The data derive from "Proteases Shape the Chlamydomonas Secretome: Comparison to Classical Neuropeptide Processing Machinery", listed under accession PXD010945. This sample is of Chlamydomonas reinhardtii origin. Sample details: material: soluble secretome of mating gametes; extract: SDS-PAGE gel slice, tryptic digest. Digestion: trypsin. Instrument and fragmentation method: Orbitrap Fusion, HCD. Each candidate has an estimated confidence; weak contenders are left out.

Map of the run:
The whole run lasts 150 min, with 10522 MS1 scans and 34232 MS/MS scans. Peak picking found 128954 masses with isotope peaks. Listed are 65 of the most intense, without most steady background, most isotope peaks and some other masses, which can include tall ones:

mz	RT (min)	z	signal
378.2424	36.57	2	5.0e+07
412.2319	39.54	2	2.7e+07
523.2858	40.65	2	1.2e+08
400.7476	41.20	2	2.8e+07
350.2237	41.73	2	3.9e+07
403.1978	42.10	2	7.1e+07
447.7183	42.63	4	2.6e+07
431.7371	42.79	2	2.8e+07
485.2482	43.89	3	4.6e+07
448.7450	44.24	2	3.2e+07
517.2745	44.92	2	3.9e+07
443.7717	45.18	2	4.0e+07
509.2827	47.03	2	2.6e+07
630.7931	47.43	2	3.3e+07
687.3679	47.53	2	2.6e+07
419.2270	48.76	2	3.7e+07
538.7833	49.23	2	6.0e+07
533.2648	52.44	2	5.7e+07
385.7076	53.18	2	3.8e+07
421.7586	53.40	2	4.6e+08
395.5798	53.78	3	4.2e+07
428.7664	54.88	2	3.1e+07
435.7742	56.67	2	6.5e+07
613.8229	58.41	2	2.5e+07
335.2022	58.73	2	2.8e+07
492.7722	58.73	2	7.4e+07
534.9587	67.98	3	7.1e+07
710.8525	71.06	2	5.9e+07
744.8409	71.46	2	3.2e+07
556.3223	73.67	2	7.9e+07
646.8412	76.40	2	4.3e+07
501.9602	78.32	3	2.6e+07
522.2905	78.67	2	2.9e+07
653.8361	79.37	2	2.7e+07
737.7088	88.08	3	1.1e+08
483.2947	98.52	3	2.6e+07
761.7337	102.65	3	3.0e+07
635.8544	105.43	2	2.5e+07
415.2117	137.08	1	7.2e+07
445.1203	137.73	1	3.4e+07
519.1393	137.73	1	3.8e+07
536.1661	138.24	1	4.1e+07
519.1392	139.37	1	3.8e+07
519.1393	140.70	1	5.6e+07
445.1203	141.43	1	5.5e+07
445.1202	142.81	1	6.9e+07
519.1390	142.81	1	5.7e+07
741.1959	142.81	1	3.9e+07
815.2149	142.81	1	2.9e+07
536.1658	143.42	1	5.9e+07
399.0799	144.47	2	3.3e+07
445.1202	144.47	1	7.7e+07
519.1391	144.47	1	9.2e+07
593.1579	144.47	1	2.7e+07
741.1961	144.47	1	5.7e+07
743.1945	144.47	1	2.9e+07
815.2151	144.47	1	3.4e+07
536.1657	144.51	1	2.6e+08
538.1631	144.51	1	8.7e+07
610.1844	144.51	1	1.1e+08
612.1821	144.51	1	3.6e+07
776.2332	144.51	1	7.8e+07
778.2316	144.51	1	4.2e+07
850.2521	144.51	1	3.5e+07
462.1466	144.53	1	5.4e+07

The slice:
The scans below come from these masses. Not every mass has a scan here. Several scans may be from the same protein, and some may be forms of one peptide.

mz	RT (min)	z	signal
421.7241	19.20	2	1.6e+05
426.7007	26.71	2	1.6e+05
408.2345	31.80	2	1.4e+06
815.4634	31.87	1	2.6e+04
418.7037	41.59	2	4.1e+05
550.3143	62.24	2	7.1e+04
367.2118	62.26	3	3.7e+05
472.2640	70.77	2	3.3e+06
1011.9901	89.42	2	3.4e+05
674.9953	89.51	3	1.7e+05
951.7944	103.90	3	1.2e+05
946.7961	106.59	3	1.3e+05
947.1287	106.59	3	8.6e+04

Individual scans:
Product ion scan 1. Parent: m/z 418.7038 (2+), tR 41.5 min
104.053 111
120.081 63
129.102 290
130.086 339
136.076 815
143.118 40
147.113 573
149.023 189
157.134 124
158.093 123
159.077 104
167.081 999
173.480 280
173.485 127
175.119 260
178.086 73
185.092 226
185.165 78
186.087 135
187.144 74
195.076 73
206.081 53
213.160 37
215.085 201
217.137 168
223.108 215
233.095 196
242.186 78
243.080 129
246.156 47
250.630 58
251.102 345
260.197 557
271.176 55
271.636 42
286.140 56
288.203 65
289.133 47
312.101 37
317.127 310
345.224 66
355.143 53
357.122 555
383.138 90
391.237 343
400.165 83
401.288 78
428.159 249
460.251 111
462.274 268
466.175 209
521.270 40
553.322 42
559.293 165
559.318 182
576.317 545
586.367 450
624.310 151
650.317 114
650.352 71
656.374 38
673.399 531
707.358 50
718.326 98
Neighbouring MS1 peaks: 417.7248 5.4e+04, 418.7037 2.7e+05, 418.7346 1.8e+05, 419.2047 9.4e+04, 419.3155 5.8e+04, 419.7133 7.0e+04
Peak annotations:
y1 147.113
y2 260.197
b3-H2O 357.122
y5 576.317
y3 391.237
y1-NH3 130.086
MNA internal 317.127
y1-H2O 129.102
y4 462.274
b4-H2O 428.159
a2 233.095
y5-NH3 559.293
b2-H2O 243.080
imm(M) 104.053
y2-H2O 242.186
y6 707.358
ID: EMNAMIK
Probability correct: 99%
Protein: Aminotransferase class I/classII large domain-containing protein (CHLRE_17g734200v5, A8IW39)

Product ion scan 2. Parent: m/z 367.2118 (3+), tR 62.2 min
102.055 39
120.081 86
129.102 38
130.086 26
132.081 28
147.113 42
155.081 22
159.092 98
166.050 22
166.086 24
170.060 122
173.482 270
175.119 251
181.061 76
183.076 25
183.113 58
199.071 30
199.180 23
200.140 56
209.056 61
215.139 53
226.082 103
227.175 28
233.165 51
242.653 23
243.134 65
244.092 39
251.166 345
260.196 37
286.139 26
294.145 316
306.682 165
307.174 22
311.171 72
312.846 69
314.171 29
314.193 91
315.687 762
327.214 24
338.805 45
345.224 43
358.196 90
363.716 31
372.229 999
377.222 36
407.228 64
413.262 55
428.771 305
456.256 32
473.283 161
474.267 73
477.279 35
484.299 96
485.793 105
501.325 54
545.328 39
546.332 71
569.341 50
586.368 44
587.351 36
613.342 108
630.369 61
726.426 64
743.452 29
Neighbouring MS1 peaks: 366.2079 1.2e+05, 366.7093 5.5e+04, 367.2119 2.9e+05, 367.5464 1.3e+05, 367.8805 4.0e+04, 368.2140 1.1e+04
Peak annotations:
y6^2+ 372.229
y5^2+ 315.687
y4^2+ 251.166
y7^2+ 428.771
y1 175.119
y5-H2O^2+ 306.682
y5-NH3 613.342
y8^2+ 485.793
b2-H2O 226.082
y4-NH3 484.299
y2-NH3 314.193
LE internal 243.134
y6-NH3 726.426
y5 630.369
y3-NH3 413.262
y4 501.325
LE-CO internal 215.139
a1 102.055
b2 244.092
y8-NH3^2+ 477.279
EAVR internal 456.256
y6-NH3^2+ 363.716
LEA internal 314.171
y6 743.452
IL internal 227.175
AVR internal 327.214
IL-CO internal 199.180
y4-NH3^2+ 242.653
y5-NH3^2+ 307.174
ID: ENILEAVRR
Probability correct: 99%
Protein: Aminotransferase class I/classII large domain-containing protein (CHLRE_17g734200v5, A8IW39)

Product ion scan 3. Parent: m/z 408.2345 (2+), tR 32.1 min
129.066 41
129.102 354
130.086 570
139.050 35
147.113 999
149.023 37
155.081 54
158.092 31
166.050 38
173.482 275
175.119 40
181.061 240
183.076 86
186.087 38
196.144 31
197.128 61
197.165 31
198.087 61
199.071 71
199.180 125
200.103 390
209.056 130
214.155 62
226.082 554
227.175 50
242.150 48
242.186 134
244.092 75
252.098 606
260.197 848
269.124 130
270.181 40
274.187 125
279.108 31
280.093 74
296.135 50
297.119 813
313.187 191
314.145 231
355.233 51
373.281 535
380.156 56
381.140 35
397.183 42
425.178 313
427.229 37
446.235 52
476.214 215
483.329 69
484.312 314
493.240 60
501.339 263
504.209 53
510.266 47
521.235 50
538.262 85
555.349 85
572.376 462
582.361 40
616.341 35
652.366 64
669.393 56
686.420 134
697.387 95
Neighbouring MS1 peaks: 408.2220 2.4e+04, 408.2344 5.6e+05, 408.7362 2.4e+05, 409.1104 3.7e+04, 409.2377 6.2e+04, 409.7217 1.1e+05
Peak annotations:
y1 147.113
y2 260.197
b3-H2O 297.119
y1-NH3 130.086
b2-H2O 226.082
y3 373.281
y5 572.376
AQ internal 200.103
y1-H2O 129.102
y4-NH3 484.312
b4-H2O 425.178
y4 501.339
NAQ internal 314.145
AQI internal 313.187
y6 686.420
y2-H2O 242.186
IL-CO internal 199.180
b5-H2O 538.262
y5-NH3 555.349
b2 244.092
y4-H2O 483.329
QI-CO internal 214.155
y6-NH3 669.393
QIL internal 355.233
IL internal 227.175
QI internal 242.150
NA internal 186.087
NAQI internal 427.229
NA-CO internal 158.092
ID: ENAQILK
Probability correct: 99%
Protein: Aminotransferase class I/classII large domain-containing protein (CHLRE_17g734200v5, A8IW39)

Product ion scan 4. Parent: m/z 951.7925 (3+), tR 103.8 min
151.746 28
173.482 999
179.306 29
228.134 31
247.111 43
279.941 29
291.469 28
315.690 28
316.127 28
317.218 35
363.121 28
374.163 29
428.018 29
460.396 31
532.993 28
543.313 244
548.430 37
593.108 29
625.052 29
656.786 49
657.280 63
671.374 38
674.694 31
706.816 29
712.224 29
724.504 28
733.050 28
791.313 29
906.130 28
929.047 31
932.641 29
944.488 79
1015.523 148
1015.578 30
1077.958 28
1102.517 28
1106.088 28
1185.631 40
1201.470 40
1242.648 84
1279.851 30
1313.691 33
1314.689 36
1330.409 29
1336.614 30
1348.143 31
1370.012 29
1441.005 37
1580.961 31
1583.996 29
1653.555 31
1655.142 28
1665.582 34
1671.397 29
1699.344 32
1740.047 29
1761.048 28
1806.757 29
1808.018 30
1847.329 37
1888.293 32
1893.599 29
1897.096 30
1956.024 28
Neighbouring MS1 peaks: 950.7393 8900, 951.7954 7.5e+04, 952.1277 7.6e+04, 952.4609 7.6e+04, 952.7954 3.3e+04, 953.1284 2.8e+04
Peak annotations:
y5 543.313
y9 1015.523
y12 1242.648
y8 944.488
b2 247.111
y11 1185.631
y6 671.374
y13 M+1 1314.689
y3 317.218
y13 1313.691
GGL internal 228.134
ID: VM[Oxidation]TTC[Carbamidomethyl]FN[Deamidated]GASNIVQAGGLAC[Carbamidomethyl]LQPEGLK
Probability correct: 80%
Other possibilities: VM[Oxidation]TTC[Carbamidomethyl]FNGASN[Deamidated]IVQAGGLAC[Carbamidomethyl]LQPEGLK (10%)
Protein: Aminotransferase class I/classII large domain-containing protein (CHLRE_17g734200v5, A8IW39)

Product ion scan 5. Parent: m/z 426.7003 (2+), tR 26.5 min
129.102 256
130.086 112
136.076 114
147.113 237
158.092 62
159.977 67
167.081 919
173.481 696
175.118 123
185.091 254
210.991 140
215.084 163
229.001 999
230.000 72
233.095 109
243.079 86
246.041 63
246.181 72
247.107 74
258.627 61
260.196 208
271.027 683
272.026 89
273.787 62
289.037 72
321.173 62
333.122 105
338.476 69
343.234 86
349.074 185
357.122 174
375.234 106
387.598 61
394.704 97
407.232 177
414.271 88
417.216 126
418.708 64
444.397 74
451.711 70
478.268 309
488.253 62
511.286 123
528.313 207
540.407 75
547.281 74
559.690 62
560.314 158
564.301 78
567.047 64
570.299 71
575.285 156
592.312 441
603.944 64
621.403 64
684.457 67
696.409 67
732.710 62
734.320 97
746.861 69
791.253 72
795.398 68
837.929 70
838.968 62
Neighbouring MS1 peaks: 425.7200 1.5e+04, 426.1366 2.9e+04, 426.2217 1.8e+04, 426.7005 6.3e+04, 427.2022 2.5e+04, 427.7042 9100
Compared with scan 1, the neutral mass is about 15.99 Da heavier. Shared peaks include scan 1's y1 and y2. Shifted by that mass: that scan's y3 to 407.232, y4 to 478.268, y5 to 592.312.
Peak annotations:
y5 592.312
y4 478.268
y1-H2O 129.102
y1 147.113
y2 260.196
y5-CH4SO 528.313
y3 407.232
b3-H2O 357.122
y5-NH3 575.285
y1-NH3 130.086
a2 233.095
NAM[Oxidation] internal 333.122
parent-CH4SO^2+ 394.704
y4-CH4SO 414.271
b2-H2O 243.079
y3-CH4SO 343.234
ID: EMNAM[Oxidation]IK
Probability correct: 99%
Protein: Aminotransferase class I/classII large domain-containing protein (CHLRE_17g734200v5, A8IW39)

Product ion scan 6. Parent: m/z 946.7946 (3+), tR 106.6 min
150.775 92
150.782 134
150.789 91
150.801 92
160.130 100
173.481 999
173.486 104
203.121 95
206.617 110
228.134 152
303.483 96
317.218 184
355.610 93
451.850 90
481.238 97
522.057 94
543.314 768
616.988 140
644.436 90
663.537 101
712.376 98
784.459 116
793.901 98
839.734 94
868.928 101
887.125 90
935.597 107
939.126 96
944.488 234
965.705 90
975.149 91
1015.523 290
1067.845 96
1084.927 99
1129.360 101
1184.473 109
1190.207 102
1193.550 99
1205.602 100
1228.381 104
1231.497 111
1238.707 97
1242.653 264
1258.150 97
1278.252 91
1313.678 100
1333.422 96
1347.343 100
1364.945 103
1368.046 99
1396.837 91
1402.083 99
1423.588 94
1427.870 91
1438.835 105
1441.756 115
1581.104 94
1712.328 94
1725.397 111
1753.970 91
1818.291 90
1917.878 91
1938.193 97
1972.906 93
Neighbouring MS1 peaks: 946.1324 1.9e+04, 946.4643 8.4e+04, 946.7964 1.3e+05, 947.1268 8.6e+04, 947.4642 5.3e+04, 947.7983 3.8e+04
Peak annotations:
y5 543.314
y9 1015.523
y12 1242.653
y8 944.488
y3 317.218
GGL internal 228.134
y7 784.459
y14 1441.756
b11 1184.473
y13 1313.678
y14-H2O^2+ 712.376
a2 203.121
ID: VMTTC[Carbamidomethyl]FN[Deamidated]GASNIVQAGGLAC[Carbamidomethyl]LQPEGLK as its M+1 isotope
Probability correct: 75%
Other possibilities: VMTTC[Carbamidomethyl]FNGASN[Deamidated]IVQAGGLAC[Carbamidomethyl]LQPEGLK as its M+1 isotope (15%)
Protein: Aminotransferase class I/classII large domain-containing protein (CHLRE_17g734200v5, A8IW39)

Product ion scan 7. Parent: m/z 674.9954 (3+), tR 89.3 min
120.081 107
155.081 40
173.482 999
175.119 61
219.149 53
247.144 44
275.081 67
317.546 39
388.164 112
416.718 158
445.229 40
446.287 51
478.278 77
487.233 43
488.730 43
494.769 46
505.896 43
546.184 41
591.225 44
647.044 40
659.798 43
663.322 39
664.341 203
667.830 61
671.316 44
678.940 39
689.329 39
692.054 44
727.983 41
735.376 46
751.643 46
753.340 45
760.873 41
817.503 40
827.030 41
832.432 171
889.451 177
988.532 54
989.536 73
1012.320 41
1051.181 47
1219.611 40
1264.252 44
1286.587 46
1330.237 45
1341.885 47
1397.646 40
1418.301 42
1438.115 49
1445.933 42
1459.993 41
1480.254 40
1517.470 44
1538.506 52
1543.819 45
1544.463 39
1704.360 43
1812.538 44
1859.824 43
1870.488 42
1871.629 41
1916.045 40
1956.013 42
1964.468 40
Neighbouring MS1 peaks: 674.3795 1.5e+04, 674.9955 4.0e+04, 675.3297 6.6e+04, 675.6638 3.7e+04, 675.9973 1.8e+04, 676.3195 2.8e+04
Peak annotations:
y6 664.341
y9 889.451
y8 832.432
y8^2+ 416.718
b3 388.164
imm(F) 120.081
y4 478.278
b2 275.081
y14^2+ 667.830
y1 175.119
y7 735.376
b6-H2O 671.316
b4 487.233
y9^2+ 445.229
b6 689.329
ID: C[Carbamidomethyl]NIVTTPGSGFGPAGEGFVR
Probability correct: 99%
Protein: Aminotransferase class I/classII large domain-containing protein (CHLRE_17g734200v5, A8IW39)

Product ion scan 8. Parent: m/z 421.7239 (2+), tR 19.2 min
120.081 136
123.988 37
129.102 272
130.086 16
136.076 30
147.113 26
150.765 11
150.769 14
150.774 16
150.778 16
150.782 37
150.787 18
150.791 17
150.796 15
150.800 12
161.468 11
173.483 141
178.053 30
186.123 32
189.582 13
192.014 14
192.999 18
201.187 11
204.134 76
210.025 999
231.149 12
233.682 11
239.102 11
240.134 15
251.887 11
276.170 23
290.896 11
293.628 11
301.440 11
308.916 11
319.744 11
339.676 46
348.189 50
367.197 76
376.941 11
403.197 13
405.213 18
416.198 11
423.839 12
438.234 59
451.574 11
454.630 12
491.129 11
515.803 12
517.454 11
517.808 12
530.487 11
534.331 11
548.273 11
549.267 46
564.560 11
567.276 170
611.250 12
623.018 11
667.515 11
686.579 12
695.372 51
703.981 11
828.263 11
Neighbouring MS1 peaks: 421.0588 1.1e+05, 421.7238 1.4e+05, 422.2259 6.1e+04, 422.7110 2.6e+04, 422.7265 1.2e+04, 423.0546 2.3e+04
Peak annotations:
y1-H2O 129.102
y5 567.276
imm(F) 120.081
y2 204.134
y3 367.197
y4 438.234
y6 695.372
y6^2+ 348.189
y6-NH3^2+ 339.676
y5-H2O 549.267
y2-H2O 186.123
imm(Y) 136.076
y1 147.113
b2 276.170
b3 405.213
y1-NH3 130.086
ID: FKEAYGK
Probability correct: 99%
Protein: Aminotransferase class I/classII large domain-containing protein (CHLRE_17g734200v5, A8IW39)

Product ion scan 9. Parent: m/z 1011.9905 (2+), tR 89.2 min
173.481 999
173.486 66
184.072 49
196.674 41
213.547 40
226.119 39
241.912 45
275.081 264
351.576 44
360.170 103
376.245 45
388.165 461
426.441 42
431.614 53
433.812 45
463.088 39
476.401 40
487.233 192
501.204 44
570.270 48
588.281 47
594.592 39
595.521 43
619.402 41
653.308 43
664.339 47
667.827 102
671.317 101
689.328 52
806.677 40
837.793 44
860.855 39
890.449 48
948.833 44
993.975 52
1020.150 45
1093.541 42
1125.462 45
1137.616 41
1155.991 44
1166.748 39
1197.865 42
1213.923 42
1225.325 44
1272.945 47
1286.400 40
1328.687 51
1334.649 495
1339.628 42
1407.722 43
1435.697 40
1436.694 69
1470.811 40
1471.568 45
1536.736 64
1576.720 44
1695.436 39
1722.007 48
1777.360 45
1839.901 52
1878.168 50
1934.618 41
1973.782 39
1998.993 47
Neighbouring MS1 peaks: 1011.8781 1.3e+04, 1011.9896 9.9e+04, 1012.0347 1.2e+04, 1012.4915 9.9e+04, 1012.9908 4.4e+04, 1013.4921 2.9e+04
The same neutral mass as scan 7, at another charge and at about the same time. Recurring here: that scan's b2, b3, b4, b6, y6 and y14^2+.
Peak annotations:
y14 1334.649
b3 388.165
b2 275.081
b4 487.233
a3 360.170
y14^2+ 667.827
b6-H2O 671.317
y15 M+1 1436.694
y16 1536.736
b6 689.328
b5-H2O 570.270
y6 664.339
b5 588.281
y11 1093.541
y15 1435.697
GPA internal 226.119
ID: C[Carbamidomethyl]NIVTTPGSGFGPAGEGFVR
Probability correct: 90%
Protein: Aminotransferase class I/classII large domain-containing protein (CHLRE_17g734200v5, A8IW39)

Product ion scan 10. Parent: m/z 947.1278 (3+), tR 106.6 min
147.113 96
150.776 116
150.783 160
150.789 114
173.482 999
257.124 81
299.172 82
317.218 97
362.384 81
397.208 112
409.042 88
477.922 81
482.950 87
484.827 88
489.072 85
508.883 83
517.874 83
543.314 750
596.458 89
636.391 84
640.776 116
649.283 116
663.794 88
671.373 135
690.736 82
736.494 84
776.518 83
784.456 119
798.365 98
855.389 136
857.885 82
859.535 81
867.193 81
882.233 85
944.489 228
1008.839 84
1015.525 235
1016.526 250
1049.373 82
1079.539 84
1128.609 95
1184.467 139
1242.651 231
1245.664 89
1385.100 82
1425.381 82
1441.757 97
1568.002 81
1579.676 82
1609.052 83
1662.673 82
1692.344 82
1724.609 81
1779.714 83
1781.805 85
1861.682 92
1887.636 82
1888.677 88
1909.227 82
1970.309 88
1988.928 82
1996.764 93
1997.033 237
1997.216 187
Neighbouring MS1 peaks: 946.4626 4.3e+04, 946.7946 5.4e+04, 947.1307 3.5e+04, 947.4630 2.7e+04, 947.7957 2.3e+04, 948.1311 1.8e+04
Peak annotations:
y5 543.314
y9 M+1 1016.526
y9 1015.525
y12 1242.651
y8 944.489
b11 1184.467
y6 671.373
y7 784.456
PEGL internal 397.208
y14 1441.757
y3 317.218
y1 147.113
y10 1128.609
VQA internal 299.172
QAG internal 257.124
ID: VMTTC[Carbamidomethyl]FN[Deamidated]GASNIVQAGGLAC[Carbamidomethyl]LQPEGLK as its M+2 isotope
Probability correct: 75%
Other possibilities: VMTTC[Carbamidomethyl]FNGASN[Deamidated]IVQAGGLAC[Carbamidomethyl]LQPEGLK as its M+2 isotope (15%)
Protein: Aminotransferase class I/classII large domain-containing protein (CHLRE_17g734200v5, A8IW39)

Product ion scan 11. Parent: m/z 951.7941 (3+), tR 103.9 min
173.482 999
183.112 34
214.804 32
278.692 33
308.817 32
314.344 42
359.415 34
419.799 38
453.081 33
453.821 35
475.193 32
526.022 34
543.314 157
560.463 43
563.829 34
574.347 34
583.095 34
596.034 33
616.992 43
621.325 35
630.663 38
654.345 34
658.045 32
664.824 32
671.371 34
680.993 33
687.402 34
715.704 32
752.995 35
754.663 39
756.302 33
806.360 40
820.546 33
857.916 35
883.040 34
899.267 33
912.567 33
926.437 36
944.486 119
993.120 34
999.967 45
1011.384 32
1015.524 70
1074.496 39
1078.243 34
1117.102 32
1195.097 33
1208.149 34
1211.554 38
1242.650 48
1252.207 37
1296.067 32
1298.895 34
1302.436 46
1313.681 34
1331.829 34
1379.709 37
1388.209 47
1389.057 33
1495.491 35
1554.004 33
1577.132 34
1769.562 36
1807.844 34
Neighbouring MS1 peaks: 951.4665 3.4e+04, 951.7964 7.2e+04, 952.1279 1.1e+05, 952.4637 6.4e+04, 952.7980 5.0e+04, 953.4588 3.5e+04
Peak annotations:
y5 543.314
y8 944.486
y9 1015.524
y12 1242.650
y13 1313.681
y6 671.371
b2-CH4SO 183.112
y6-NH3 654.345
b6 756.302
ID: VM[Oxidation]TTC[Carbamidomethyl]FN[Deamidated]GASNIVQAGGLAC[Carbamidomethyl]LQPEGLK
Probability correct: 65%
Other possibilities: VM[Oxidation]TTC[Carbamidomethyl]FNGASN[Deamidated]IVQAGGLAC[Carbamidomethyl]LQPEGLK (15%)
Protein: Aminotransferase class I/classII large domain-containing protein (CHLRE_17g734200v5, A8IW39), if the peptide is right

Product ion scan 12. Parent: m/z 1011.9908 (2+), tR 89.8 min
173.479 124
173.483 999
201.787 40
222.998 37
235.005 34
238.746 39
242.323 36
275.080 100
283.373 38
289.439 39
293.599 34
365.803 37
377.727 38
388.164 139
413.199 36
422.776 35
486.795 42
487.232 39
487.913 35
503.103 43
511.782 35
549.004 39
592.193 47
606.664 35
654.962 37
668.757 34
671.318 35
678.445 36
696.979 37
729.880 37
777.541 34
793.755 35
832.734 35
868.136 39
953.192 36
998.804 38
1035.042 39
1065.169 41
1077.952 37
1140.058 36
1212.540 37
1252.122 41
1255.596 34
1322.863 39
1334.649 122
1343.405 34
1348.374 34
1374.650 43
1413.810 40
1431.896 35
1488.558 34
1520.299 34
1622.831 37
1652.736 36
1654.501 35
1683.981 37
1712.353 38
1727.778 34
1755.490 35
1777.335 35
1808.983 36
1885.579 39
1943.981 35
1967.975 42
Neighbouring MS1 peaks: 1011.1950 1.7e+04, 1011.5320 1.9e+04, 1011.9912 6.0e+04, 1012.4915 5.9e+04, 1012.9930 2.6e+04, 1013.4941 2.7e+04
The same precursor as scan 9. Shared peaks include scan 9's b2, b3, b4 and y14.
Peak annotations:
b3 388.164
y14 1334.649
b2 275.080
b4 487.232
b6-H2O 671.318
ID: C[Carbamidomethyl]NIVTTPGSGFGPAGEGFVR
Probability correct: 60%
Protein: Aminotransferase class I/classII large domain-containing protein (CHLRE_17g734200v5, A8IW39), if the peptide is right

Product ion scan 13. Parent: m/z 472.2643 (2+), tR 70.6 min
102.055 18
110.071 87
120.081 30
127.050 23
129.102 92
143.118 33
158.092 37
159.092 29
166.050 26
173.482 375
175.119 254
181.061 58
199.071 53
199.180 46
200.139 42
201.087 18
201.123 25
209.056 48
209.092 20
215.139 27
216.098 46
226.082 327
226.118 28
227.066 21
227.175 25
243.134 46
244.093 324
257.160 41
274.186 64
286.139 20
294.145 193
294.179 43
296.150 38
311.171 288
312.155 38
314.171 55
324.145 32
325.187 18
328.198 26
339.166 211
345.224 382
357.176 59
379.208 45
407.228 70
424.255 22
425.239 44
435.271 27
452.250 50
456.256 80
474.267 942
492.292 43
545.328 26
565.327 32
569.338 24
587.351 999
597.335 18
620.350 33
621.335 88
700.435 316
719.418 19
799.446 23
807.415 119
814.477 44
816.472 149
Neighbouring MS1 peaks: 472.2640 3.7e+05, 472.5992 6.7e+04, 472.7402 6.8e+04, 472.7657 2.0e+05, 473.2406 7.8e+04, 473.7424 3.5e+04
Relative to scan 2, this peptide measures about 156.10 Da lighter. Shared peaks include scan 2's b2 and y1. Moved by the same mass, divided by the ion's charge: scan 2's y4 to 345.224 (y3 here), y5 to 474.267 (y4 here), y6 to 587.351 (y5 here), y6^2+ to 294.179 (y5^2+ here).
Peak annotations:
y5 587.351
y4 474.267
y3 345.224
b2-H2O 226.082
b2 244.093
y6 700.435
y1 175.119
b3-H2O 339.166
y4-H2O 456.256
y2 274.186
b3 357.176
LEA internal 314.171
b4-H2O 452.250
LE internal 243.134
a2 216.098
IL-CO internal 199.180
y7 814.477
y5^2+ 294.179
y2-NH3 257.160
y1-NH3 158.092
LE-CO internal 215.139
y3-NH3 328.198
IL internal 227.175
y5-H2O 569.338
b2-NH3 227.066
a1 102.055
EA internal 201.087
ID: ENILEAVR
Probability correct: 99%
Protein: Aminotransferase class I/classII large domain-containing protein (CHLRE_17g734200v5, A8IW39)

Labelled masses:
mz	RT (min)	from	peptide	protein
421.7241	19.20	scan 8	FKEAYGK	Aminotransferase class I/classII large domain-containing protein (A8IW39)
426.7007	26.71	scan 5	EMNAM[Oxidation]IK	Aminotransferase class I/classII large domain-containing protein (A8IW39)
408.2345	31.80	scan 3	ENAQILK	Aminotransferase class I/classII large domain-containing protein (A8IW39)
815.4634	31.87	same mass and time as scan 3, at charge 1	ENAQILK	Aminotransferase class I/classII large domain-containing protein (A8IW39)
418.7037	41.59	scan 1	EMNAMIK	Aminotransferase class I/classII large domain-containing protein (A8IW39)
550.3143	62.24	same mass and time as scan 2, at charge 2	ENILEAVRR	Aminotransferase class I/classII large domain-containing protein (A8IW39)
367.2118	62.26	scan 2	ENILEAVRR	Aminotransferase class I/classII large domain-containing protein (A8IW39)
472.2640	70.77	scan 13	ENILEAVR	Aminotransferase class I/classII large domain-containing protein (A8IW39)
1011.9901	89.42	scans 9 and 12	C[Carbamidomethyl]NIVTTPGSGFGPAGEGFVR	Aminotransferase class I/classII large domain-containing protein (A8IW39)
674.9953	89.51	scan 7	C[Carbamidomethyl]NIVTTPGSGFGPAGEGFVR	Aminotransferase class I/classII large domain-containing protein (A8IW39)
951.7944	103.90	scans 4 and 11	VM[Oxidation]TTC[Carbamidomethyl]FN[Deamidated]GASNIVQAGGLAC[Carbamidomethyl]LQPEGLK (uncertain)	Aminotransferase class I/classII large domain-containing protein (A8IW39)
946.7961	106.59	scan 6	VMTTC[Carbamidomethyl]FN[Deamidated]GASNIVQAGGLAC[Carbamidomethyl]LQPEGLK as its M+1 isotope (uncertain)	Aminotransferase class I/classII large domain-containing protein (A8IW39)
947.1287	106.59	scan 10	VMTTC[Carbamidomethyl]FN[Deamidated]GASNIVQAGGLAC[Carbamidomethyl]LQPEGLK as its M+2 isotope (uncertain)	Aminotransferase class I/classII large domain-containing protein (A8IW39)

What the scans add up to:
- Scans 1, 2, 3, 4, 5, 6, 7, 8, 9, 10 and 13: 7 peptides of Aminotransferase class I/classII large domain-containing protein (CHLRE_17g734200v5, A8IW39). These scans cover residues 315-348, 352-358, 397-416 and 424-439 of its 441 residues. Scans 11 and 12 may belong here too.